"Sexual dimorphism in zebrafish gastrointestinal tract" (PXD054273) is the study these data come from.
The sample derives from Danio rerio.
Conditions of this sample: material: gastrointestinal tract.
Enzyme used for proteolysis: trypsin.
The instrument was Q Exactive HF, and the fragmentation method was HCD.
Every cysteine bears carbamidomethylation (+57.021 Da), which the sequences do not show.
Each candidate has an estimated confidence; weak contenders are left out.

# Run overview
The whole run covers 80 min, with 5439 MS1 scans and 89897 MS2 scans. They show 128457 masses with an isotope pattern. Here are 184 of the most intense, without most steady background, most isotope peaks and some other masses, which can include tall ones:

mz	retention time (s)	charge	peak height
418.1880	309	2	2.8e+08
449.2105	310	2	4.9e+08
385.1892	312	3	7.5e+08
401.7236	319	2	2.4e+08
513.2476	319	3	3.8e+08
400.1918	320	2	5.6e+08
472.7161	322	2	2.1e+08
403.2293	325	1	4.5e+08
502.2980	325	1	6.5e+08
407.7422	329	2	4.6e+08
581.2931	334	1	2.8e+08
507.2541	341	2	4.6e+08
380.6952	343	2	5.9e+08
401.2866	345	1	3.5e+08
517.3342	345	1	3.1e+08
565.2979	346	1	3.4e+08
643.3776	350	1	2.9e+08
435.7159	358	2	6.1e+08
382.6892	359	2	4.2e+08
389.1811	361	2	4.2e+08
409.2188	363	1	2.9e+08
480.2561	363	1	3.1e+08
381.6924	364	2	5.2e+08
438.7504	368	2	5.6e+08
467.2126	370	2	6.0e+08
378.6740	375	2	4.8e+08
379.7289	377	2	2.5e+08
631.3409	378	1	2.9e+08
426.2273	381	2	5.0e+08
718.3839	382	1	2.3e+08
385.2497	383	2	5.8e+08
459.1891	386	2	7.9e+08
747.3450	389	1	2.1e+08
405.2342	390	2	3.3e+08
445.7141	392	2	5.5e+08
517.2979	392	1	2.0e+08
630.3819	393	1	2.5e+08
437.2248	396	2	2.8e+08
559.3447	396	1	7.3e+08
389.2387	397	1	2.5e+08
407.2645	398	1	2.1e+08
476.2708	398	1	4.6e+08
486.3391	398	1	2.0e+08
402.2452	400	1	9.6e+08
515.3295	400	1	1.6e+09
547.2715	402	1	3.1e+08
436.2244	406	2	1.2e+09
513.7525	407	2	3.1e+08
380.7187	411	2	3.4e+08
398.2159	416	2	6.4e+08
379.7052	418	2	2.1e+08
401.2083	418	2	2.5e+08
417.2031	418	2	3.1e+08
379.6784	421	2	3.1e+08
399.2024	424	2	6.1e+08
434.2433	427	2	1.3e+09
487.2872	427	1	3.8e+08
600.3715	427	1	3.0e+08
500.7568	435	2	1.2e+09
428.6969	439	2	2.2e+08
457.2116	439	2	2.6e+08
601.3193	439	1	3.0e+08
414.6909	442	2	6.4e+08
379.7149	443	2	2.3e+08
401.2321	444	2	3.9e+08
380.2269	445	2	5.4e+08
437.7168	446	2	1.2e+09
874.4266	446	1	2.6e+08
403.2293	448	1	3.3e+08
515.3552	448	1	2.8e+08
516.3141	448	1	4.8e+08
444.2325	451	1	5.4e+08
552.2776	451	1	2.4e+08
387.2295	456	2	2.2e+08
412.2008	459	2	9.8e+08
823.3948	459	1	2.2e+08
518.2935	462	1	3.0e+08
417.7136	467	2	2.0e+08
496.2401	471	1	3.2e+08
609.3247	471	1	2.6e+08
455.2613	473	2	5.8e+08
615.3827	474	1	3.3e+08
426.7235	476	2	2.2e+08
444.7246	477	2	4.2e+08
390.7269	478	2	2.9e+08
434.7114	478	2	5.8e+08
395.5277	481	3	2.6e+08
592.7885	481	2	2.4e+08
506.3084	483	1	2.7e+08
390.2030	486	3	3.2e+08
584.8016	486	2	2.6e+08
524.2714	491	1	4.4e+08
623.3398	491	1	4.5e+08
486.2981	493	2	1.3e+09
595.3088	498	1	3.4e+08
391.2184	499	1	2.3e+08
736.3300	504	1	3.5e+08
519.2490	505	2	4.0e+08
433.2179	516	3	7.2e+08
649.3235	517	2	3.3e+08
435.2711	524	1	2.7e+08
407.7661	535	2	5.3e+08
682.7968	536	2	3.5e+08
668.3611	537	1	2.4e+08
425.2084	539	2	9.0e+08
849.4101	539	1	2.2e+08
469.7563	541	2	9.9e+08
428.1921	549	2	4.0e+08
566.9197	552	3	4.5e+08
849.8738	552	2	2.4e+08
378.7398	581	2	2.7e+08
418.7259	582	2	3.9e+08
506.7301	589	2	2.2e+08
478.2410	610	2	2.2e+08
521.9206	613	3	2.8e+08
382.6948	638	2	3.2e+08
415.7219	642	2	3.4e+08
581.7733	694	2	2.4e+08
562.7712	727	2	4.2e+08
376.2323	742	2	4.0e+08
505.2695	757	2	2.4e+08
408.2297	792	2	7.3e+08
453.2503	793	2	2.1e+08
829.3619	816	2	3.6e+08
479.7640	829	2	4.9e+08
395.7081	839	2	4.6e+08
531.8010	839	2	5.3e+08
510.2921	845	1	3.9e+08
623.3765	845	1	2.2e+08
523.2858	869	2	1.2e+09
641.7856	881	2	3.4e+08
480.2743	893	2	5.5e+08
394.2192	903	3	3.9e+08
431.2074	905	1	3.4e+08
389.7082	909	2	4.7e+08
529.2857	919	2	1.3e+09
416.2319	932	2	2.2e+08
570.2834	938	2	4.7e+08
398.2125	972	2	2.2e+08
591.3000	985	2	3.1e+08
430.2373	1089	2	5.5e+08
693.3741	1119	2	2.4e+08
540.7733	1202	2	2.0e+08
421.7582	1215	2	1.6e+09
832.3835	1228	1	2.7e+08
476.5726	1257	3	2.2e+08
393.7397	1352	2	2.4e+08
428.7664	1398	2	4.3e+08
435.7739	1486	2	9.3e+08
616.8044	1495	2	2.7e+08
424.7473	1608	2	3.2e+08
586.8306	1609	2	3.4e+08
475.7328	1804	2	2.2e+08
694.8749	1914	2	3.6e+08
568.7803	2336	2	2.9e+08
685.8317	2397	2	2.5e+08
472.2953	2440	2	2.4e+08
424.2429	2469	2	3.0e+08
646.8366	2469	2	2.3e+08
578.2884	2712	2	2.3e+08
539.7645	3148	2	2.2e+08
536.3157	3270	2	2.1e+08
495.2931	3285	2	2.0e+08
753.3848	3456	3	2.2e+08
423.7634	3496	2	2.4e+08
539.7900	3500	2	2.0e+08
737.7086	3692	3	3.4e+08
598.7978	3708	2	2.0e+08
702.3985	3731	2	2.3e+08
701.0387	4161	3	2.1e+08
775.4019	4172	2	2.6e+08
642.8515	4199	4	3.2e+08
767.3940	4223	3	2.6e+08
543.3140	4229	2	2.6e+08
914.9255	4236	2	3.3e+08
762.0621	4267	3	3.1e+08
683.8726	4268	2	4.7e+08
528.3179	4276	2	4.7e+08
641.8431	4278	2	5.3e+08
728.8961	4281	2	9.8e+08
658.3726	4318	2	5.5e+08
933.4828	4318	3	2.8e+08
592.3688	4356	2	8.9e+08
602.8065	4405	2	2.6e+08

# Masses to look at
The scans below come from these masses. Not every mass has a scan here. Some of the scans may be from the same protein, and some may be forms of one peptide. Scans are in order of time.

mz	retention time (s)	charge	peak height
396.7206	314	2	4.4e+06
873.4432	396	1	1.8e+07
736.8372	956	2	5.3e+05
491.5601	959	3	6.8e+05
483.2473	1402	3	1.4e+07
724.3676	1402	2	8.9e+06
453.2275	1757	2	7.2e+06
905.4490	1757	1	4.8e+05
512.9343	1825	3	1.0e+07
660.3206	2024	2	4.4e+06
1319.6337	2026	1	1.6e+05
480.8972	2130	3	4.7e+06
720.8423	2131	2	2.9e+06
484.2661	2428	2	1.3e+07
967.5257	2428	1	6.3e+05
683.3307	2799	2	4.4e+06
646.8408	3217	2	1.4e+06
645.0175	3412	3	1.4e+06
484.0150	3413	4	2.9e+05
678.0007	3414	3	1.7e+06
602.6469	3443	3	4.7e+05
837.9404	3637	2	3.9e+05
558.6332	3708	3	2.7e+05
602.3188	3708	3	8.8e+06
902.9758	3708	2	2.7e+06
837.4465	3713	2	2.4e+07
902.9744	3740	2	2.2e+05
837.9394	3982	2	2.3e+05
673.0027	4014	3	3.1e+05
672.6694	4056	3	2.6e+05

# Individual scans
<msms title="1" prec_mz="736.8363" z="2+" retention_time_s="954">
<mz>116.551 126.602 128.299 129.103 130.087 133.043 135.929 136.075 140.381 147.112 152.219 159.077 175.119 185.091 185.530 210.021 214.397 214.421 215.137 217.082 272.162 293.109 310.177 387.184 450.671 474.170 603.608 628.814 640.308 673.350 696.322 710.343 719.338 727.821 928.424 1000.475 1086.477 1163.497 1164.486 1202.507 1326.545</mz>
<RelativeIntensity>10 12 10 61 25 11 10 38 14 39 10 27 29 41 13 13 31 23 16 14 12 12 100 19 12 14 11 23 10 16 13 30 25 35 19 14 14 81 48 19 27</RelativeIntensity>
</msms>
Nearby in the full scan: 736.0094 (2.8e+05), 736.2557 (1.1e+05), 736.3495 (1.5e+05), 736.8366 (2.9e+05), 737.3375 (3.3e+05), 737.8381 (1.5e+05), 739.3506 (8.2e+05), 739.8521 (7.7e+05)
Peak annotations: 147.112 = y1 +K, 310.177 = y2 +Y, 710.343 = y5 +RED, 928.424 = y6 +W[+31.9898], 1086.477 = y8 +SA, 159.077 = b2 +TG, 272.162 = b3 +L, 387.184 = b4 +D, 1163.497 = b10, 1326.545 = b11 +Y, 129.103 = y1-H2O, 130.087 = y1-NH3, 727.821 = parent-H2O^2, 136.075 = Y immonium
Peptide matches: {"TGLDSAW[+31.9898]REDYK": "probable"}
Source protein: Aminopeptidase NAALADL1 (naaladl1, A2BGQ8)

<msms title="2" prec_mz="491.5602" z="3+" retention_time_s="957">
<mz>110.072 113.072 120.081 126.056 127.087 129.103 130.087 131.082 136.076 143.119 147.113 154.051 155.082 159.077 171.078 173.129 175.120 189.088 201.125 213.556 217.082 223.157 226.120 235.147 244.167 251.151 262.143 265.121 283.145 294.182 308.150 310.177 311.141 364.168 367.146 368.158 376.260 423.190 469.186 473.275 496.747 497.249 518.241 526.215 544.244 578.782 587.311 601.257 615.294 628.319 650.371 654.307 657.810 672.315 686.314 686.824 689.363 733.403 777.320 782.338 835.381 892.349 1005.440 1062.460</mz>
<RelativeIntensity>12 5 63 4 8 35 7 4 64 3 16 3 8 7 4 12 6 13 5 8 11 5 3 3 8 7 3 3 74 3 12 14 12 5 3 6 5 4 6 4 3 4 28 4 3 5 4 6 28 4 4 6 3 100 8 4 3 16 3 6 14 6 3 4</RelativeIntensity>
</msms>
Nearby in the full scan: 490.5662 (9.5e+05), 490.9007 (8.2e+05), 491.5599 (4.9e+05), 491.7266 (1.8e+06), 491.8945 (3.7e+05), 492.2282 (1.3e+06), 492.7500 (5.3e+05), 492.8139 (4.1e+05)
Peak annotations: 147.113 = y1 +K, 310.177 = y2 +Y, 601.257 = y9^2, 686.314 = y11^2 +GL, 159.077 = b2 +TG, 129.103 = y1-H2O, 130.087 = y1-NH3, 131.082 = a2, 244.167 = a3, 136.076 = Y immonium
Peptide matches: {"TGLDSAW[+31.9898]REDYK": "outside chance"}
Source protein: Aminopeptidase NAALADL1 (naaladl1, A2BGQ8), if the peptide is right

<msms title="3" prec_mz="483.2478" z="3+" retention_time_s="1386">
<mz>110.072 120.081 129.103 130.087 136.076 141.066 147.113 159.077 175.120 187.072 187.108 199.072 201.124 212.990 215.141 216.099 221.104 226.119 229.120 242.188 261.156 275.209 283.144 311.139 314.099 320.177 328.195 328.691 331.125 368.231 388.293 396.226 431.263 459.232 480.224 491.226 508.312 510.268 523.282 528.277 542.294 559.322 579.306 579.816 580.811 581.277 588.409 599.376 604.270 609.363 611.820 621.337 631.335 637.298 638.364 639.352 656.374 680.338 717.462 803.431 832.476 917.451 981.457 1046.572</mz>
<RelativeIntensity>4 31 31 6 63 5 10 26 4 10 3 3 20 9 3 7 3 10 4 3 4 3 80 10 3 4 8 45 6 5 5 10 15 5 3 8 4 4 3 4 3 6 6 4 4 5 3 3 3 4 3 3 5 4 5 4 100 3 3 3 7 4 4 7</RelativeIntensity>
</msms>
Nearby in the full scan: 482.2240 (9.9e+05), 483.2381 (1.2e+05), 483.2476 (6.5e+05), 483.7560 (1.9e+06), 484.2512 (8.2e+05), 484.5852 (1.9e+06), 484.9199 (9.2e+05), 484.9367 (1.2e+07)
Peak annotations: 147.113 = y1 +K, 275.209 = y2 +K, 388.293 = y3 +I, 588.409 = y5 +SI, 717.462 = y6 +E, 832.476 = y7 +D, 1046.572 = y9 +DV, 631.335 = y11^2 +SQ, 187.072 = b2 +DA, 129.103 = y1-H2O, 130.087 = y1-NH3, 579.306 = y10-NH3^2, 159.077 = a2
Peptide matches: {"DASQDVDESIIKK": "probable"}
Source protein: Aminopeptidase NAALADL1 (naaladl1, A2BGQ8)

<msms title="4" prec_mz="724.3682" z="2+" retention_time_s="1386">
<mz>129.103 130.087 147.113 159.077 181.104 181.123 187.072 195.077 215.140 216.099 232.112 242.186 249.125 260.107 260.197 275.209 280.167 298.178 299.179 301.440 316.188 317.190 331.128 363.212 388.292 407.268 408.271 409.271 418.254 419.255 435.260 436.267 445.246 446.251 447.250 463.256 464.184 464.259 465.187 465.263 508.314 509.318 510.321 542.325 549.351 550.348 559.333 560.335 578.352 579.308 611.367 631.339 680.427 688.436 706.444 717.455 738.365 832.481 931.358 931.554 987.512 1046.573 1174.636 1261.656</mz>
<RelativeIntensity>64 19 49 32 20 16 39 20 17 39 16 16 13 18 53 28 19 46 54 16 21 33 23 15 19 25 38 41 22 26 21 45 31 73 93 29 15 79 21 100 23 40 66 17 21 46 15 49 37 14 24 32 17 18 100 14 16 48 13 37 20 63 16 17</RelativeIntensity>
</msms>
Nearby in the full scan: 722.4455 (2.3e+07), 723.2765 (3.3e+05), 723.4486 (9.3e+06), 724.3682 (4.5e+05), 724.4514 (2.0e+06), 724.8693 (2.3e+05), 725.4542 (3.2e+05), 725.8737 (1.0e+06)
The same neutral mass as scan 3, in a different charge state and at about the same time. Shared peaks include that scan's b2, y1, y2, y3, y6, y7, y9 and y11^2.
Peak annotations: 147.113 = y1 +K, 275.209 = y2 +K, 388.292 = y3 +I, 717.455 = y6 +ESI, 832.481 = y7 +D, 931.554 = y8 +V, 1046.573 = y9 +D, 1174.636 = y10 +Q, 1261.656 = y11 +S, 631.339 = y11^2, 187.072 = b2 +DA, 129.103 = y1-H2O, 130.087 = y1-NH3, 579.308 = y10-NH3^2, 159.077 = a2, 331.128 = int(SQD)
Peptide matches: {"DASQDVDESIIKK": "secure"}
Source protein: Aminopeptidase NAALADL1 (naaladl1, A2BGQ8)

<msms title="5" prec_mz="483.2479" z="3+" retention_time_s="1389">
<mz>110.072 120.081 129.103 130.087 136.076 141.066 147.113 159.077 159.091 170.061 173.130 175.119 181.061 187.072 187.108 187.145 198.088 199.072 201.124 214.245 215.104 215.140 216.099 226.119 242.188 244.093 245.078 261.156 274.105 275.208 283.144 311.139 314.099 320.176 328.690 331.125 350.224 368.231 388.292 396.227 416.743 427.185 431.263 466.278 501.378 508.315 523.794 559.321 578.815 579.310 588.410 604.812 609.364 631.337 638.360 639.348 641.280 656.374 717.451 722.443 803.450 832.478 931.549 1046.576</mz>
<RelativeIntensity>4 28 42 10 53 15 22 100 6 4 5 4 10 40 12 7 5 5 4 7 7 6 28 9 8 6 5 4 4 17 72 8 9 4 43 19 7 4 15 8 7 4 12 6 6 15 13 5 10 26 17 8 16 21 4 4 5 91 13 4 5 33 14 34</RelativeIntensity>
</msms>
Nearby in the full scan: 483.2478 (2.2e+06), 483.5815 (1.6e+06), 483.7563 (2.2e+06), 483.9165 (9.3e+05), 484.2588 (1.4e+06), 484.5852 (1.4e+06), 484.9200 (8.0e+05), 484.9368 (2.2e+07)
Same neutral mass as scan 4, at another charge and at about the same time. The peaks in common include that scan's y1, y2, y3, y6, y7, y8, y9 and y11^2.
Peak annotations: 147.113 = y1 +K, 275.208 = y2 +K, 388.292 = y3 +I, 501.378 = y4 +I, 588.410 = y5 +S, 717.451 = y6 +E, 832.478 = y7 +D, 416.743 = y7^2, 931.549 = y8 +V, 466.278 = y8^2, 1046.576 = y9 +D, 523.794 = y9^2, 631.337 = y11^2 +SQ, 187.072 = b2 +DA, 274.105 = b3 +S, 129.103 = y1-H2O, 130.087 = y1-NH3, 350.224 = y6-H2O^2, 578.815 = y10-H2O^2, 579.310 = y10-NH3^2, 159.077 = a2, 331.125 = int(SQD)
Peptide matches: {"DASQDVDESIIKK": "secure"}
Source protein: Aminopeptidase NAALADL1 (naaladl1, A2BGQ8)

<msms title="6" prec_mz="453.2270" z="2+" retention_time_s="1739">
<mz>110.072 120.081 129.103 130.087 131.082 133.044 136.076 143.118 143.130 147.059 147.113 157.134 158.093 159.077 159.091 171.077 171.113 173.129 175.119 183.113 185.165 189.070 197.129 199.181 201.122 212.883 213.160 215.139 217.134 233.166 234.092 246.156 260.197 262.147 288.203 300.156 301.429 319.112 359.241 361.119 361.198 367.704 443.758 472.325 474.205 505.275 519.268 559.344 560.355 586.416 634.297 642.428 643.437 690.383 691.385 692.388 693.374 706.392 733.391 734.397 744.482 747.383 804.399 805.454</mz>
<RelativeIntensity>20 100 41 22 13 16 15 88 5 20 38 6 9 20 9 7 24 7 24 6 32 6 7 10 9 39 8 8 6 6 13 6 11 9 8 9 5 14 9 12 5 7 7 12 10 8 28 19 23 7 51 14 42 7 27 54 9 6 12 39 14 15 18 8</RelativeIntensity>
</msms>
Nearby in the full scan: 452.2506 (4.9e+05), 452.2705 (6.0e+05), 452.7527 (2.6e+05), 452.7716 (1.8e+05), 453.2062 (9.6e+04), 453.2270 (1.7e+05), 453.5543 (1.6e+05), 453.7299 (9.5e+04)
Relative to scan 1, the neutral mass is about 567.22 Da lighter. Shared peaks include scan 1's b2. Shifted by that mass: that scan's y6 to 361.198 (y2 here), y8 to 519.268 (y4 here).
Peak annotations: 175.119 = y1 +R, 361.198 = y2 +W, 519.268 = y4 +SA, 634.297 = y5 +D, 747.383 = y6 +L, 804.399 = y7 +G, 159.077 = b2 +TG, 158.093 = y1-NH3, 131.082 = a2, 159.091 = W immonium
Peptide matches: {"TGLDSAWR": "secure"}
Source protein: Aminopeptidase NAALADL1 (naaladl1, A2BGQ8)

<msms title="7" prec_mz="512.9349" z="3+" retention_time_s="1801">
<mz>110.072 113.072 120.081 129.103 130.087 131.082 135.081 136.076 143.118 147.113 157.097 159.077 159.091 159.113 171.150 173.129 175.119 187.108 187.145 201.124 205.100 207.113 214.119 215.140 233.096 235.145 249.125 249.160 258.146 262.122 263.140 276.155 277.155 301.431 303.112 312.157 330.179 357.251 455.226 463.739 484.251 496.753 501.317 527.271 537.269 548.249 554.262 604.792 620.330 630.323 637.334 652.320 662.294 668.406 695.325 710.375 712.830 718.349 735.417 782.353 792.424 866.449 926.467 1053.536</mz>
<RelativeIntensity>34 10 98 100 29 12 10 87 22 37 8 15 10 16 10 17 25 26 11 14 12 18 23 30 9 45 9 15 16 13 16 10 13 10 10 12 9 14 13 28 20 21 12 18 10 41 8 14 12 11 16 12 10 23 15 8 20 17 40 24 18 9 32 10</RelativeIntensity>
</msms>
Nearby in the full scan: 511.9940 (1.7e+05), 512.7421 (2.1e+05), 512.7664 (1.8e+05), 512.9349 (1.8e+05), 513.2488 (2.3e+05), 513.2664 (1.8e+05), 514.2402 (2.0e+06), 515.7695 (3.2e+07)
Peak annotations: 147.113 = y1 +K, 131.082 = y2^2 +N, 926.467 = y8, 463.739 = y8^2, 537.269 = y9^2 +F, 637.334 = y11^2 +LS, 263.140 = b2 +VY, 129.103 = y1-H2O, 130.087 = y1-NH3, 455.226 = y4-NH3, 235.145 = a2, 120.081 = F immonium, 136.076 = Y immonium
Peptide matches: {"VYLSFPNKDNPNK picked at isotope +1": "favoured"}
Source protein: Aminopeptidase NAALADL1 (naaladl1, A2BGQ8), if the peptide is right

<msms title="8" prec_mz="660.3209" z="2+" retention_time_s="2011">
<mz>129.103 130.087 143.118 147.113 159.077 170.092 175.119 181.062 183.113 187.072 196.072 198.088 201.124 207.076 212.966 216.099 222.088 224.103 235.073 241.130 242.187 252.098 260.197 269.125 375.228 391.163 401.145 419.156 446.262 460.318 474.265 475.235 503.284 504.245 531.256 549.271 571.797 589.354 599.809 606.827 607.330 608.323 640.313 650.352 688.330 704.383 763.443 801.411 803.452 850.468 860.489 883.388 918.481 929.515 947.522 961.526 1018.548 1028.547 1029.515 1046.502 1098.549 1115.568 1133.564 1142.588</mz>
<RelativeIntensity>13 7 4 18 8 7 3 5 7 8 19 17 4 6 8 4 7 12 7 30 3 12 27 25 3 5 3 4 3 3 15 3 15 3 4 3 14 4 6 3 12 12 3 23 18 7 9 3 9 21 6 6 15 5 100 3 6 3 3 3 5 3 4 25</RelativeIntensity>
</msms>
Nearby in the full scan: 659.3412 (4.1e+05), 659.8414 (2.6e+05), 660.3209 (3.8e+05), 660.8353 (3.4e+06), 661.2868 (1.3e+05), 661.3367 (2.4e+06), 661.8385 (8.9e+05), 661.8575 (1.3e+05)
Compared with scan 3, this peptide measures about 128.09 Da lighter. Shared peaks include scan 3's b2 and y1. Shifted by that mass: that scan's y3 to 260.197 (y2 here), y5 to 460.318 (y4 here), y6 to 589.354 (y5 here), y7 to 704.383 (y6 here), y9 to 918.481 (y8 here).
Peak annotations: 147.113 = y1 +K, 260.197 = y2 +I, 460.318 = y4 +SI, 589.354 = y5 +E, 704.383 = y6 +D, 803.452 = y7 +V, 918.481 = y8 +D, 1133.564 = y10 +SQ, 187.072 = b2 +DA, 129.103 = y1-H2O, 130.087 = y1-NH3, 242.187 = y2-H2O, 1029.515 = y9-NH3, 1115.568 = y10-H2O, 159.077 = a2
Peptide matches: {"DASQDVDESIIK": "secure"}
Source protein: Aminopeptidase NAALADL1 (naaladl1, A2BGQ8)

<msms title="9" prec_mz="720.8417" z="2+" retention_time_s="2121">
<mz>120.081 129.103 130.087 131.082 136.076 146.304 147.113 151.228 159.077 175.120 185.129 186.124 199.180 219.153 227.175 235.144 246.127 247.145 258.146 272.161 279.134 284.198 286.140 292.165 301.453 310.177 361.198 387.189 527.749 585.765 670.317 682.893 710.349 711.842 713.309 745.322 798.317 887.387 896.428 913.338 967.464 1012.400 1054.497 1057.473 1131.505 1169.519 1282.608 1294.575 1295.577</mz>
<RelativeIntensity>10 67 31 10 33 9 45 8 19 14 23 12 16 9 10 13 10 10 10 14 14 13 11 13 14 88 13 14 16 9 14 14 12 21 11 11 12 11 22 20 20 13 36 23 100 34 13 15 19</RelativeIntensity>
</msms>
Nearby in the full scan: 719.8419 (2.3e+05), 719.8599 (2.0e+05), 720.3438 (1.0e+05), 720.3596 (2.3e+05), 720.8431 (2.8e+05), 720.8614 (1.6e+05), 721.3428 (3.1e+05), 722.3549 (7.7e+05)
Compared with scan 1, this peptide measures about 31.99 Da lighter. Recurring here: that scan's b2, b3, b4, y1, y2 and y5. Shifted by that mass: that scan's b10 to 1131.505, b11 to 1294.575, y6 to 896.428, y8 to 1054.497.
Peak annotations: 147.113 = y1 +K, 310.177 = y2 +Y, 710.349 = y5 +RED, 896.428 = y6 +W, 967.464 = y7 +A, 1054.497 = y8 +S, 527.749 = y8^2, 1169.519 = y9 +D, 1282.608 = y10 +L, 670.317 = y11^2 +G, 159.077 = b2 +TG, 272.161 = b3 +L, 387.189 = b4 +D, 1131.505 = b10, 1294.575 = b11 +Y, 129.103 = y1-H2O, 130.087 = y1-NH3, 292.165 = y2-H2O, 131.082 = a2, 711.842 = parent-H2O^2, 286.140 = int(GLD), 136.076 = Y immonium, 1295.577 = b11 iso1
Peptide matches: {"TGLDSAWREDYK": "secure"}
Source protein: Aminopeptidase NAALADL1 (naaladl1, A2BGQ8)

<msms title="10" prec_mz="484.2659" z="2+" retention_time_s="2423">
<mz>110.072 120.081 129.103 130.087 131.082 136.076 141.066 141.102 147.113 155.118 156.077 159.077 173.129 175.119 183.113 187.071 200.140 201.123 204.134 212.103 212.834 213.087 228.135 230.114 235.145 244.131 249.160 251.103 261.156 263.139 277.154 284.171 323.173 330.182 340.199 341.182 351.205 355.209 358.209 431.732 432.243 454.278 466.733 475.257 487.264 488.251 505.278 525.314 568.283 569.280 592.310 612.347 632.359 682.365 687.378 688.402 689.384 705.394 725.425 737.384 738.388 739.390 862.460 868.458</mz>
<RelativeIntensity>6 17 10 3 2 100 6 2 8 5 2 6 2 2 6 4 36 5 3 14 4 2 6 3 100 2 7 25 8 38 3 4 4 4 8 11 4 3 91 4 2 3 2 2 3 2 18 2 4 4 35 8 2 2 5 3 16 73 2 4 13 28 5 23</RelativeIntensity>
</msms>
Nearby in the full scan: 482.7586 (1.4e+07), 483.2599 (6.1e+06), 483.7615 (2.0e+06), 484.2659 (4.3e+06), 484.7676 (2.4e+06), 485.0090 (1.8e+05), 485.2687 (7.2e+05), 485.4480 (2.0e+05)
Peak annotations: 147.113 = y1 +K, 261.156 = y2 +N, 358.209 = y3 +P, 505.278 = y4 +F, 592.310 = y5 +S, 705.394 = y6 +L, 868.458 = y7 +Y, 263.139 = b2 +VY, 129.103 = y1-H2O, 130.087 = y1-NH3, 244.131 = y2-NH3, 340.199 = y3-H2O, 341.182 = y3-NH3, 487.264 = y4-H2O, 488.251 = y4-NH3, 687.378 = y6-H2O, 235.145 = a2, 475.257 = parent-H2O^2, 173.129 = int(LS-CO), 183.113 = int(LS-H2O), 201.123 = int(LS), 212.103 = int(PN), 249.160 = int(YL-CO), 277.154 = int(YL), 120.081 = F immonium, 136.076 = Y immonium
Peptide matches: {"VYLSFPNK": "secure"}
Source protein: Aminopeptidase NAALADL1 (naaladl1, A2BGQ8)

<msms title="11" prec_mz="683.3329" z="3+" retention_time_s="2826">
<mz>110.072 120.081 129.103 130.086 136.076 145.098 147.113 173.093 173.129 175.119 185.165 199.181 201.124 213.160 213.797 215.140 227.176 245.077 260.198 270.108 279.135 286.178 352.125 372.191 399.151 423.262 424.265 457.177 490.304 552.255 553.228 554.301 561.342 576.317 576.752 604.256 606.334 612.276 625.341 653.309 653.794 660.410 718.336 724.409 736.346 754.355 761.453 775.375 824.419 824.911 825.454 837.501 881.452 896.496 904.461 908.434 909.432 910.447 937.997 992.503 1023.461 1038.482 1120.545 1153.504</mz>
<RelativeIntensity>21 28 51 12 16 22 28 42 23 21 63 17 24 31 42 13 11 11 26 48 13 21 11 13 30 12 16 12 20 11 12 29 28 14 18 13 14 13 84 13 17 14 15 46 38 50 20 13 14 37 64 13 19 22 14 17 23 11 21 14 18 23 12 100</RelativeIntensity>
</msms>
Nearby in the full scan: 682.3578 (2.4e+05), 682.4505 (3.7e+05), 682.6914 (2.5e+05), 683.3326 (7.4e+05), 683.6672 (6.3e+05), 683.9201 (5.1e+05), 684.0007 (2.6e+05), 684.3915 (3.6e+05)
Peak annotations: 147.113 = y1 +K, 260.198 = y2 +L, 554.301 = y4 +FM[+15.9949], 625.341 = y5 +A, 724.409 = y6 +V, 825.454 = y7 +T, 896.496 = y8 +A, 552.255 = b5, 653.309 = b6 +T, 754.355 = b7 +T, 908.434 = b9 +PG, 1023.461 = b10 +D, 576.752 = b11^2 +E, 612.276 = b12^2 +A, 129.103 = y1-H2O, 130.086 = y1-NH3, 490.304 = y4-CH4SO, 561.342 = y5-CH4SO, 660.410 = y6-CH4SO, 761.453 = y7-CH4SO, 775.375 = y15-H2O^2, 736.346 = b7-H2O, 653.794 = b13-H2O^2, 270.108 = int(PGD), 399.151 = int(PGDE), 110.072 = H immonium, 120.081 = F immonium
Peptide matches: {"VPHM[+15.9949]ATTPGDEATVAFM[+15.9949]LK": "secure"}
Source protein: Aminopeptidase NAALADL1 (naaladl1, A2BGQ8)

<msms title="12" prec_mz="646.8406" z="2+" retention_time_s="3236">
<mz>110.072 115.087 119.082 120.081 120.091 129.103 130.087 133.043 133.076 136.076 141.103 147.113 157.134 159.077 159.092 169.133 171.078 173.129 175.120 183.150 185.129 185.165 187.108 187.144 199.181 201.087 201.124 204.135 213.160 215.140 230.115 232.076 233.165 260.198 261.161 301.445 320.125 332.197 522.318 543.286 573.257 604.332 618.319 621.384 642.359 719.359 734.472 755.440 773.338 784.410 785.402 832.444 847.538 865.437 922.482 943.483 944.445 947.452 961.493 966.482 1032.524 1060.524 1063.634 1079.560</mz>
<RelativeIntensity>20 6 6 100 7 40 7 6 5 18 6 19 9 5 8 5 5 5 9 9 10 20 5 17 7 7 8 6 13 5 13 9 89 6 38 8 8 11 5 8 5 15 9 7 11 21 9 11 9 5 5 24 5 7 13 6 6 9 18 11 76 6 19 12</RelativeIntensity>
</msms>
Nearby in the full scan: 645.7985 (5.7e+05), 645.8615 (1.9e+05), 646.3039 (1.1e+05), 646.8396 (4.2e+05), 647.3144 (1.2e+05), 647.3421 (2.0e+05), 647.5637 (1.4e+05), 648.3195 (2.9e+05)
Peak annotations: 147.113 = y1 +K, 260.198 = y2 +I, 604.332 = y5 +TNE, 719.359 = y6 +D, 832.444 = y7 +L, 961.493 = y8 +E, 1032.524 = y9 +A, 261.161 = b2 +FL, 332.197 = b3 +A, 129.103 = y1-H2O, 130.087 = y1-NH3, 943.483 = y8-H2O, 233.165 = a2, 157.134 = int(LA-CO), 185.129 = int(LA), 201.087 = int(AE), 120.081 = F immonium
Peptide matches: {"FLAELDTNEIK": "secure"}
Source protein: Aminopeptidase NAALADL1 (naaladl1, A2BGQ8)

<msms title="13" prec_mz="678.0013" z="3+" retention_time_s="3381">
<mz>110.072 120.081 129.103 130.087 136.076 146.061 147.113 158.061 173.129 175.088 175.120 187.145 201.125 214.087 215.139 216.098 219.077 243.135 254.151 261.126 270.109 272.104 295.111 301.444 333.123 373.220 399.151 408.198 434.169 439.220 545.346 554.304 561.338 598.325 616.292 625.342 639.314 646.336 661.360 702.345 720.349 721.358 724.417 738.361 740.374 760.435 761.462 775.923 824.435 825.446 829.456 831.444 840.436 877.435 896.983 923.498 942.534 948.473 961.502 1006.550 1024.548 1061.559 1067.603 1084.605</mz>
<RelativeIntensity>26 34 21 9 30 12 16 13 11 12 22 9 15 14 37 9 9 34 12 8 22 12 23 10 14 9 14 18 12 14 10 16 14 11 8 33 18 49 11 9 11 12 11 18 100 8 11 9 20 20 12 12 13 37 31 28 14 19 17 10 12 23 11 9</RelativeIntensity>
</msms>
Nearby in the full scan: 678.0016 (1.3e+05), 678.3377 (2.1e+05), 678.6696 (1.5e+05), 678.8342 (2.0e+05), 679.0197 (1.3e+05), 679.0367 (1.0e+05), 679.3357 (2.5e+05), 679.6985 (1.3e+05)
Against scan 11, this peptide measures about 15.99 Da lighter. Recurring here: that scan's y1, y4, y5, y6 and y7. Shifted by that mass: that scan's b7 to 738.361.
Peak annotations: 147.113 = y1 +K, 554.304 = y4 +FM[+15.9949]L, 625.342 = y5 +A, 724.417 = y6 +V, 825.446 = y7 +T, 738.361 = b7, 129.103 = y1-H2O, 130.087 = y1-NH3, 561.338 = y5-CH4SO, 761.462 = y7-CH4SO, 639.314 = y12-NH3^2, 720.349 = b7-H2O, 110.072 = H immonium, 120.081 = F immonium
Peptide matches: {"VPHMATTPGDEATVAFM[+15.9949]LK": "probable"}
Source protein: Aminopeptidase NAALADL1 (naaladl1, A2BGQ8)

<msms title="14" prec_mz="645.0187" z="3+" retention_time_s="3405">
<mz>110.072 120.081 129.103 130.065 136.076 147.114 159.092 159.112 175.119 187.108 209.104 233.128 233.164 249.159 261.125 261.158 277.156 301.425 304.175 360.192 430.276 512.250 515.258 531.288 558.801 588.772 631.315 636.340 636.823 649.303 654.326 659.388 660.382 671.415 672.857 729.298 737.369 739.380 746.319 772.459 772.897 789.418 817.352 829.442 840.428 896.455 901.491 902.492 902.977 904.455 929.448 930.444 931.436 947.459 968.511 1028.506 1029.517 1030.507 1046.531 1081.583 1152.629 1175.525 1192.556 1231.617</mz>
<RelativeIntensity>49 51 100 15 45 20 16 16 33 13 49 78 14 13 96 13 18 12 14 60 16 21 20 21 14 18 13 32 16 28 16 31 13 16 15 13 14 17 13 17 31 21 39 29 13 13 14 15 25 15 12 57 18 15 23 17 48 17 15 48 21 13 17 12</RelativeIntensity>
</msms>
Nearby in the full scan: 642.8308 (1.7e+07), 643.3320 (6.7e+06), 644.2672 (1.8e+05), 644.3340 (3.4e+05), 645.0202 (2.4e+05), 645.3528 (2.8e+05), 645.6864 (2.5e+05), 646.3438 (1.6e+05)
Peak annotations: 175.119 = y1 +R, 531.288 = y4 +ENL, 659.388 = y5 +K, 772.459 = y6 +I, 558.801 = y9^2 +TNE, 1231.617 = y10 +D, 672.857 = y11^2 +L, 737.369 = y12^2 +E, 772.897 = y13^2 +A, 829.442 = y14^2 +L, 902.977 = y15^2 +F, 120.081 = F immonium
Peptide matches: {"KFLAELDTNEIKENLR": "secure"}
Source protein: Aminopeptidase NAALADL1 (naaladl1, A2BGQ8)

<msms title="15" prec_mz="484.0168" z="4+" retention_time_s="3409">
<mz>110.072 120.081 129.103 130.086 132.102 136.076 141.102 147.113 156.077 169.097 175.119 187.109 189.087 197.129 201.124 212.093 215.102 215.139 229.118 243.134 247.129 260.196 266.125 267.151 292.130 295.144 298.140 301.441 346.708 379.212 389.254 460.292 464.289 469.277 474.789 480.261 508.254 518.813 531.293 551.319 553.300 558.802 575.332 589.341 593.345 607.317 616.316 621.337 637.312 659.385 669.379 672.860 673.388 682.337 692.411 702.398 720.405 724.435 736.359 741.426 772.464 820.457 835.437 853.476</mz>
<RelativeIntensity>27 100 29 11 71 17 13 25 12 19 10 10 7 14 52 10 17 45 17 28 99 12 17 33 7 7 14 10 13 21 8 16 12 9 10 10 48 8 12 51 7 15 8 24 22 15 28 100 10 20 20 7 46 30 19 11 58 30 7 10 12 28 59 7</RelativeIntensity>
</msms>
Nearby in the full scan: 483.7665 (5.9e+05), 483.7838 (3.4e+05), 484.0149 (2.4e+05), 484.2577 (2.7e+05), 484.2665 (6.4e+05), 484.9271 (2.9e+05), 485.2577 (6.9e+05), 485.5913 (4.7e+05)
The same neutral mass as scan 14, in a different charge state and at about the same time. Recurring here: scan 14's y1, y4, y5, y6, y9^2 and y11^2.
Peak annotations: 175.119 = y1 +R, 531.293 = y4 +ENL, 659.385 = y5 +K, 772.464 = y6 +I, 558.802 = y9^2 +TNE, 616.316 = y10^2 +D, 672.860 = y11^2 +L, 553.300 = y14^3 +LAE, 389.254 = b3 +KFL, 460.292 = b4 +A, 589.341 = b5 +E, 607.317 = y10-H2O^2, 508.254 = b9-NH3^2, 120.081 = F immonium
Peptide matches: {"KFLAELDTNEIKENLR": "secure"}
Source protein: Aminopeptidase NAALADL1 (naaladl1, A2BGQ8)

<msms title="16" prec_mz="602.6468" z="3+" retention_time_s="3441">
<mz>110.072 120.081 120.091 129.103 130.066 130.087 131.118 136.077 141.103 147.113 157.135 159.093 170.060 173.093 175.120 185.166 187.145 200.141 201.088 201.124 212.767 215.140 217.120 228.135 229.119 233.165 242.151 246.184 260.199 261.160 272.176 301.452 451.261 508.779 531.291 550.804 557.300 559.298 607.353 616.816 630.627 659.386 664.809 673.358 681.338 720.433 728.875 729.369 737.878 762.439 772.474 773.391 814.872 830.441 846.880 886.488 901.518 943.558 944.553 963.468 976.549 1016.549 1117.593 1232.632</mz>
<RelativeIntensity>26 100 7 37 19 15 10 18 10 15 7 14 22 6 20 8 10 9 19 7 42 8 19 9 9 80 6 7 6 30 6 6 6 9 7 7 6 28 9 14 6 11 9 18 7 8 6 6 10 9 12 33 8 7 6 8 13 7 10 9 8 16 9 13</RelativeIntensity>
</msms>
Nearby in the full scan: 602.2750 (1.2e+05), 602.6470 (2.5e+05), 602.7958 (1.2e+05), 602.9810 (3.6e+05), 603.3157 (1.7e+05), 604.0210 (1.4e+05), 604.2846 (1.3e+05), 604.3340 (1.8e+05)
Relative to scan 14, the neutral mass is about 127.12 Da lighter. Shared peaks include scan 14's y1, y4, y5 and y6.
Peak annotations: 175.120 = y1 +R, 531.291 = y4 +ENL, 659.386 = y5 +K, 772.474 = y6 +I, 901.518 = y7 +E, 451.261 = y7^2, 1016.549 = y8 +N[+0.9840], 508.779 = y8^2, 1117.593 = y9 +T, 559.298 = y9^2, 1232.632 = y10 +D, 616.816 = y10^2, 673.358 = y11^2 +L, 737.878 = y12^2 +E, 773.391 = y13^2 +A, 261.160 = b2 +FL, 728.875 = y12-H2O^2, 729.369 = y12-NH3^2, 233.165 = a2, 173.093 = int(AE-CO), 200.141 = int(NL-CO), 201.088 = int(AE), 201.124 = int(LD-CO), 228.135 = int(NL), 229.119 = int(LD), 120.081 = F immonium
Peptide matches: {"FLAELDTN[+0.9840]EIKENLR": "secure"}
Source protein: Aminopeptidase NAALADL1 (naaladl1, A2BGQ8)

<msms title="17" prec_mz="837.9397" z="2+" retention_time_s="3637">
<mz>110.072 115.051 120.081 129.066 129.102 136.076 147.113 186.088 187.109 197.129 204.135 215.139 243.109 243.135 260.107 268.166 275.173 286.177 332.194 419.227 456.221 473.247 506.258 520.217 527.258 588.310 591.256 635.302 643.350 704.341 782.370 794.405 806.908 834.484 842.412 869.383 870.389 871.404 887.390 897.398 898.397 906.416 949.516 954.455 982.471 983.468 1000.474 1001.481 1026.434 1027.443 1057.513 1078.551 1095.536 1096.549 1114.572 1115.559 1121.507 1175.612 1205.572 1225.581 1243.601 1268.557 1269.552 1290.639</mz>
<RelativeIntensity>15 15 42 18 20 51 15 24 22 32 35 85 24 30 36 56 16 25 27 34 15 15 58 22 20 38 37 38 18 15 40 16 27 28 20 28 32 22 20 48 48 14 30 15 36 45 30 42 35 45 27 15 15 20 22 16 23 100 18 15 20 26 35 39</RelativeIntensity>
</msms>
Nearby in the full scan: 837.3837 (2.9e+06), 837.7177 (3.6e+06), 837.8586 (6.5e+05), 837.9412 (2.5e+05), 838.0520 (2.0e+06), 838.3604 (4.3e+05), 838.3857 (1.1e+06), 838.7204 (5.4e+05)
Peak annotations: 834.484 = y7, 949.516 = y8 +N[+0.9840], 1078.551 = y9 +E, 1175.612 = y10 +P, 588.310 = y10^2, 1290.639 = y11 +D, 187.109 = b2 +VS, 286.177 = b3 +V, 268.166 = b3-H2O, 120.081 = F immonium
Peptide matches: {"VSVVDPEN[+0.9840]QVLFTAR": "secure"}
Source protein: Aminopeptidase NAALADL1 (naaladl1, A2BGQ8)

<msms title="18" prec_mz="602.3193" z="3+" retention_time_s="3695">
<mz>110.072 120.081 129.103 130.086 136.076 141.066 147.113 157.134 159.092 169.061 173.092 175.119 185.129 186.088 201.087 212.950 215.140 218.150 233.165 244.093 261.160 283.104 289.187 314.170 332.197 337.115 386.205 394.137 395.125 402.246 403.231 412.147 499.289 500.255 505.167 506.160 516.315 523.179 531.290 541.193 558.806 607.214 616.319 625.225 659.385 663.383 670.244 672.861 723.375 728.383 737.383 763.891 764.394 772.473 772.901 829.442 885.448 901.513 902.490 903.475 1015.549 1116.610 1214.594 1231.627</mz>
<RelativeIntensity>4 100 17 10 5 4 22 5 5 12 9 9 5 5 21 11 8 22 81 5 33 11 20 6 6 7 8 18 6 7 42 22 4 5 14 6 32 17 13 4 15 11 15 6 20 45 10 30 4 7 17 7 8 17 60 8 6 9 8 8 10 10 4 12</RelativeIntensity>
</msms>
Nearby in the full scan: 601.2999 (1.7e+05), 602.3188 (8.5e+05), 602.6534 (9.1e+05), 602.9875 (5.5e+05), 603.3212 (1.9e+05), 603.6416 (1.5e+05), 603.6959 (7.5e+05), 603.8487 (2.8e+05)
Against scan 16, the neutral mass is about 0.98 Da lighter. The peaks in common include scan 16's b2, y1, y4, y5, y6 and y7. Moved by the same mass, divided by the ion's charge: that scan's y8 to 1015.549, y9 to 1116.610, y9^2 to 558.806, y10 to 1231.627, y10^2 to 616.319.
Peak annotations: 175.119 = y1 +R, 402.246 = y3 +NL, 531.290 = y4 +E, 659.385 = y5 +K, 772.473 = y6 +I, 901.513 = y7 +E, 1015.549 = y8 +N, 1116.610 = y9 +T, 558.806 = y9^2, 1231.627 = y10 +D, 616.319 = y10^2, 672.861 = y11^2 +L, 737.383 = y12^2 +E, 772.901 = y13^2 +A, 829.442 = y14^2 +L, 261.160 = b2 +FL, 332.197 = b3 +A, 1214.594 = y10-NH3, 728.383 = y12-H2O^2, 763.891 = y13-H2O^2, 764.394 = y13-NH3^2, 233.165 = a2, 157.134 = int(LA-CO), 173.092 = int(AE-CO), 185.129 = int(LA), 201.087 = int(AE), 244.093 = int(NE), 314.170 = int(LAE), 120.081 = F immonium
Peptide matches: {"FLAELDTNEIKENLR": "secure"}
Source protein: Aminopeptidase NAALADL1 (naaladl1, A2BGQ8)

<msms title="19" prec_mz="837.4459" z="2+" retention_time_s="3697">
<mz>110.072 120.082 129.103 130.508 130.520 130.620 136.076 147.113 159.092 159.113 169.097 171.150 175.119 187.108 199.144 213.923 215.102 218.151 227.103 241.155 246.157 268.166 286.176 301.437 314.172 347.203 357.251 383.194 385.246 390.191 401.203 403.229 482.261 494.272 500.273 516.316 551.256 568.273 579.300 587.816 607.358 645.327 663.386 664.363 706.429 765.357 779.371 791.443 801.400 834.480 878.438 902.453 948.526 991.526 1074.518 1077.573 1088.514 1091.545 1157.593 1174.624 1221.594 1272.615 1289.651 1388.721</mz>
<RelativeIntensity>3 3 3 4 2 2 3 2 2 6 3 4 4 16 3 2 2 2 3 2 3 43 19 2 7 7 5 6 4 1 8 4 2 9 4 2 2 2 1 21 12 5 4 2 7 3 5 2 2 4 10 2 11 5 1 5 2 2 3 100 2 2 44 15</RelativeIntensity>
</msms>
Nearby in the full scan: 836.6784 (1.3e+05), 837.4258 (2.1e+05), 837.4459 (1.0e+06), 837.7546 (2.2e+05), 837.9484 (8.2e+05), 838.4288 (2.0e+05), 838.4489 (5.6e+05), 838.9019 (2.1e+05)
Compared with scan 17, this peptide measures about 0.99 Da lighter. The peaks in common include that scan's b2, b3 and y7. Moved by the same mass, divided by the ion's charge: scan 17's y8 to 948.526, y9 to 1077.573, y10 to 1174.624, y10^2 to 587.816, y11 to 1289.651.
Peak annotations: 175.119 = y1 +R, 246.157 = y2 +A, 347.203 = y3 +T, 494.272 = y4 +F, 607.358 = y5 +L, 706.429 = y6 +V, 834.480 = y7 +Q, 948.526 = y8 +N, 1077.573 = y9 +E, 1174.624 = y10 +P, 587.816 = y10^2, 1289.651 = y11 +D, 645.327 = y11^2, 1388.721 = y12 +V, 187.108 = b2 +VS, 286.176 = b3 +V, 385.246 = b4 +V, 500.273 = b5 +D, 1157.593 = y10-NH3, 579.300 = y10-NH3^2, 1272.615 = y11-NH3, 169.097 = b2-H2O, 268.166 = b3-H2O, 482.261 = b5-H2O, 159.113 = a2, 357.251 = a4, 171.150 = int(VV-CO), 199.144 = int(VV), 215.102 = int(VD), 227.103 = int(PE), 314.172 = int(VVD), 401.203 = int(SVVD), 568.273 = int(PENQV), 120.082 = F immonium
Peptide matches: {"VSVVDPENQVLFTAR": "secure"}
Source protein: Aminopeptidase NAALADL1 (naaladl1, A2BGQ8)

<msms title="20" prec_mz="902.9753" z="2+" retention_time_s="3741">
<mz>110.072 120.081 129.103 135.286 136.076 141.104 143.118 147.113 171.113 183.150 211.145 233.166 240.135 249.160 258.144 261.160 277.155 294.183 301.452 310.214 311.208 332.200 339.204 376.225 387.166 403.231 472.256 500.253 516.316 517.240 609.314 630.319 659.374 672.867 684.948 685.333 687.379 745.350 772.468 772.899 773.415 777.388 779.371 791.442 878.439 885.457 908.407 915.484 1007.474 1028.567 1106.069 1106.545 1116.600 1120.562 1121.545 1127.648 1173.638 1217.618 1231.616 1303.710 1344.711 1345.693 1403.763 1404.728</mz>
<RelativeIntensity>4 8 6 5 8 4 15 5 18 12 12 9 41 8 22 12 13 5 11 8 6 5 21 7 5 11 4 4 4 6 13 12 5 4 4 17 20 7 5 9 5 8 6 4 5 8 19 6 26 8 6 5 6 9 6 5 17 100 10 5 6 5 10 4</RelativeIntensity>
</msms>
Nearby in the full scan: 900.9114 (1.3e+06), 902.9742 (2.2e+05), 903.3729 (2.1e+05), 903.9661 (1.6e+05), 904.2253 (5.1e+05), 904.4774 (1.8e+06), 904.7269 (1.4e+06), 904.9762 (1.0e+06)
Same neutral mass as scan 18, in a different charge state. Shared peaks include scan 18's b2, b3, y6, y9, y10, y11^2 and y13^2.
Peak annotations: 772.468 = y6, 1116.600 = y9 +TNE, 1231.616 = y10 +D, 1344.711 = y11 +L, 672.867 = y11^2, 772.899 = y13^2 +AE, 261.160 = b2 +FL, 332.200 = b3 +A, 233.166 = a2, 120.081 = F immonium
Peptide matches: {"FLAELDTNEIKENLR": "probable"}
Source protein: Aminopeptidase NAALADL1 (naaladl1, A2BGQ8)

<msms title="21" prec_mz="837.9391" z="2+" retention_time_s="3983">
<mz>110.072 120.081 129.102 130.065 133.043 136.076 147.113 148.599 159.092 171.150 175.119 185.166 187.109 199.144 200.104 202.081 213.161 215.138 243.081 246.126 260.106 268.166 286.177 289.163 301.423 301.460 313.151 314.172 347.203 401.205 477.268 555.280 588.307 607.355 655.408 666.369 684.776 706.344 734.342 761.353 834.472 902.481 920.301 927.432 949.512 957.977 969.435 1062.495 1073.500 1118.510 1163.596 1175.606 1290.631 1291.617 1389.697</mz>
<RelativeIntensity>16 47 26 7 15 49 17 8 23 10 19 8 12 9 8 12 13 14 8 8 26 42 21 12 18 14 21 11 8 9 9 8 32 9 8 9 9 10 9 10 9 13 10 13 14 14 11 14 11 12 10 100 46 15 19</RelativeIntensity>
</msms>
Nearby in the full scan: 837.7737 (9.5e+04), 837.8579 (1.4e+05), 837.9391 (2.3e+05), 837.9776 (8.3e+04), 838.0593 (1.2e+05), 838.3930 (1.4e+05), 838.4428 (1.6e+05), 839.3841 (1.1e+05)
The same precursor as scan 17, but 6 min later. Recurring here: scan 17's b2, b3, y7, y8, y10, y10^2 and y11.
Peak annotations: 175.119 = y1 +R, 347.203 = y3 +TA, 607.355 = y5 +LF, 834.472 = y7 +QV, 949.512 = y8 +N[+0.9840], 1175.606 = y10 +PE, 588.307 = y10^2, 1290.631 = y11 +D, 1389.697 = y12 +V, 187.109 = b2 +VS, 286.177 = b3 +V, 268.166 = b3-H2O, 1163.596 = b11-H2O, 171.150 = int(VV-CO), 185.166 = int(VL-CO), 199.144 = int(VV), 213.161 = int(VL), 314.172 = int(VVD), 401.205 = int(SVVD), 120.081 = F immonium
Peptide matches: {"VSVVDPEN[+0.9840]QVLFTAR": "probable"}
Source protein: Aminopeptidase NAALADL1 (naaladl1, A2BGQ8)

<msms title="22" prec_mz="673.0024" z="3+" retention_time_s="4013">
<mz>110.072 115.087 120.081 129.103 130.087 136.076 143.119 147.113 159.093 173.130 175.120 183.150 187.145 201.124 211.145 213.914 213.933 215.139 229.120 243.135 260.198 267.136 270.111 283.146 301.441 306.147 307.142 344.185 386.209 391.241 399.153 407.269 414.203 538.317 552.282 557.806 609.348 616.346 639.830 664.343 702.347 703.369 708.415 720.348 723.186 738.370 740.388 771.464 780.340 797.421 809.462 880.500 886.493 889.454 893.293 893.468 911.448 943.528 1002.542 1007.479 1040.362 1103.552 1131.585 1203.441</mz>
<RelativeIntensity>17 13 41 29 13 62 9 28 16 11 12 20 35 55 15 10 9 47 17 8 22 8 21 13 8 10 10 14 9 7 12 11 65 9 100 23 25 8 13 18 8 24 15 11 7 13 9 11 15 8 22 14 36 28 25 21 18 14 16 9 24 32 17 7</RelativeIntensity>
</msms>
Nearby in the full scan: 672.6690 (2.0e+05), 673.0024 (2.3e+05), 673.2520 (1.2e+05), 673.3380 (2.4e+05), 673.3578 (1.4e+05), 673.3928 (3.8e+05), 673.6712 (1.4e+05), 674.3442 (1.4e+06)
Peak annotations: 147.113 = y1 +K, 260.198 = y2 +L, 391.241 = y3 +M, 538.317 = y4 +F, 609.348 = y5 +A, 708.415 = y6 +V, 809.462 = y7 +T, 880.500 = y8 +A, 639.830 = y12^2, 738.370 = b7, 1007.479 = b10 +PGD, 129.103 = y1-H2O, 130.087 = y1-NH3, 720.348 = b7-H2O, 110.072 = H immonium, 120.081 = F immonium
Peptide matches: {"VPHMATTPGDEATVAFMLK picked at isotope +1": "secure"}
Source protein: Aminopeptidase NAALADL1 (naaladl1, A2BGQ8)

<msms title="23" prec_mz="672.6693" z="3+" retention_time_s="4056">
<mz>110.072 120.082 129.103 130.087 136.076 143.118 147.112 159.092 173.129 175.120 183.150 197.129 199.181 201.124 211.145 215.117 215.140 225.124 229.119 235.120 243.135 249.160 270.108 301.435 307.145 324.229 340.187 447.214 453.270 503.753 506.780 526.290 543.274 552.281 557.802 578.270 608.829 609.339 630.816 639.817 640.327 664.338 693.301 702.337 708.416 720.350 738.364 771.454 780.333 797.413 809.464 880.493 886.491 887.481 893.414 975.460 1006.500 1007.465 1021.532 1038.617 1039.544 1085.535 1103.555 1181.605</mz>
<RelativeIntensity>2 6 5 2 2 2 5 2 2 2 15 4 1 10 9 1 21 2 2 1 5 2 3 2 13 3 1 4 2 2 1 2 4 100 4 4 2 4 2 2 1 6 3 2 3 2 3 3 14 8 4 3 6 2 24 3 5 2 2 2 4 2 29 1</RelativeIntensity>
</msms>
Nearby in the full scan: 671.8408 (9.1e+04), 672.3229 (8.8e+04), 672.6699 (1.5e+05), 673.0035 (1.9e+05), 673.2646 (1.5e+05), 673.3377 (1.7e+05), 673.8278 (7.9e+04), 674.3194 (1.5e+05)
Relative to scan 13, this peptide measures about 16.00 Da lighter. Recurring here: that scan's b7 and y1. Shifted by that mass: scan 13's y5 to 609.339, y6 to 708.416, y7 to 809.464.
Peak annotations: 147.112 = y1 +K, 609.339 = y5, 708.416 = y6 +V, 809.464 = y7 +T, 880.493 = y8 +A, 1181.605 = y11 +GDE, 639.817 = y12^2 +P, 197.129 = b2 +VP, 738.364 = b7, 1007.465 = b10 +PGD, 129.103 = y1-H2O, 130.087 = y1-NH3, 630.816 = y12-H2O^2, 447.214 = b4-H2O, 720.350 = b7-H2O, 110.072 = H immonium, 120.082 = F immonium
Peptide matches: {"VPHMATTPGDEATVAFMLK": "probable"}
Source protein: Aminopeptidase NAALADL1 (naaladl1, A2BGQ8)

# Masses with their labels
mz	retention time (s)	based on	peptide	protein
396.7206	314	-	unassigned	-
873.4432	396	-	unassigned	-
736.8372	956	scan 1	TGLDSAW[+31.9898]REDYK	naaladl1
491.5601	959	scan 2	TGLDSAW[+31.9898]REDYK (only a guess)	naaladl1, if the peptide is right
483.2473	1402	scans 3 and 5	DASQDVDESIIKK	naaladl1
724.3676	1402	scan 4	DASQDVDESIIKK	naaladl1
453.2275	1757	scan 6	TGLDSAWR	naaladl1
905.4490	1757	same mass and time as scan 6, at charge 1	TGLDSAWR	naaladl1
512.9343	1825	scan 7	VYLSFPNKDNPNK picked at isotope +1 (uncertain)	naaladl1, if the peptide is right
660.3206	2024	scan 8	DASQDVDESIIK	naaladl1
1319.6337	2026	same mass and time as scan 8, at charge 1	DASQDVDESIIK	naaladl1
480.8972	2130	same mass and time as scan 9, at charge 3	TGLDSAWREDYK	naaladl1
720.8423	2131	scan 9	TGLDSAWREDYK	naaladl1
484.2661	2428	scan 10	VYLSFPNK	naaladl1
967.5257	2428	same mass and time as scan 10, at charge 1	VYLSFPNK	naaladl1
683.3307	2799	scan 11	VPHM[+15.9949]ATTPGDEATVAFM[+15.9949]LK	naaladl1
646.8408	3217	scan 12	FLAELDTNEIK	naaladl1
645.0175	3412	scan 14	KFLAELDTNEIKENLR	naaladl1
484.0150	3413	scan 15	KFLAELDTNEIKENLR	naaladl1
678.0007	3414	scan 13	VPHMATTPGDEATVAFM[+15.9949]LK	naaladl1
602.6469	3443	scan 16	FLAELDTN[+0.9840]EIKENLR	naaladl1
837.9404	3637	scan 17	VSVVDPEN[+0.9840]QVLFTAR	naaladl1
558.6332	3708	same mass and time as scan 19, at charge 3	VSVVDPENQVLFTAR	naaladl1
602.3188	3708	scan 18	FLAELDTNEIKENLR	naaladl1
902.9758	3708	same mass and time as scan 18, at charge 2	FLAELDTNEIKENLR	naaladl1
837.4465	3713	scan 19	VSVVDPENQVLFTAR	naaladl1
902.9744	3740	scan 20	FLAELDTNEIKENLR	naaladl1
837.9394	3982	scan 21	VSVVDPEN[+0.9840]QVLFTAR	naaladl1
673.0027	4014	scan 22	VPHMATTPGDEATVAFMLK picked at isotope +1	naaladl1
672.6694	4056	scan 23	VPHMATTPGDEATVAFMLK	naaladl1

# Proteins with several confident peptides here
- Scans 1, 3, 4, 5, 6, 8, 9, 10, 11, 12, 13, 14, 15, 16, 17, 18, 19, 20, 21, 22 and 23: 10 peptides of Aminopeptidase NAALADL1 (naaladl1, A2BGQ8). These scans cover residues 39-66, 71-89, 96-115 and 121-135 of its 740 residues. Scans 2 and 7 may belong here too.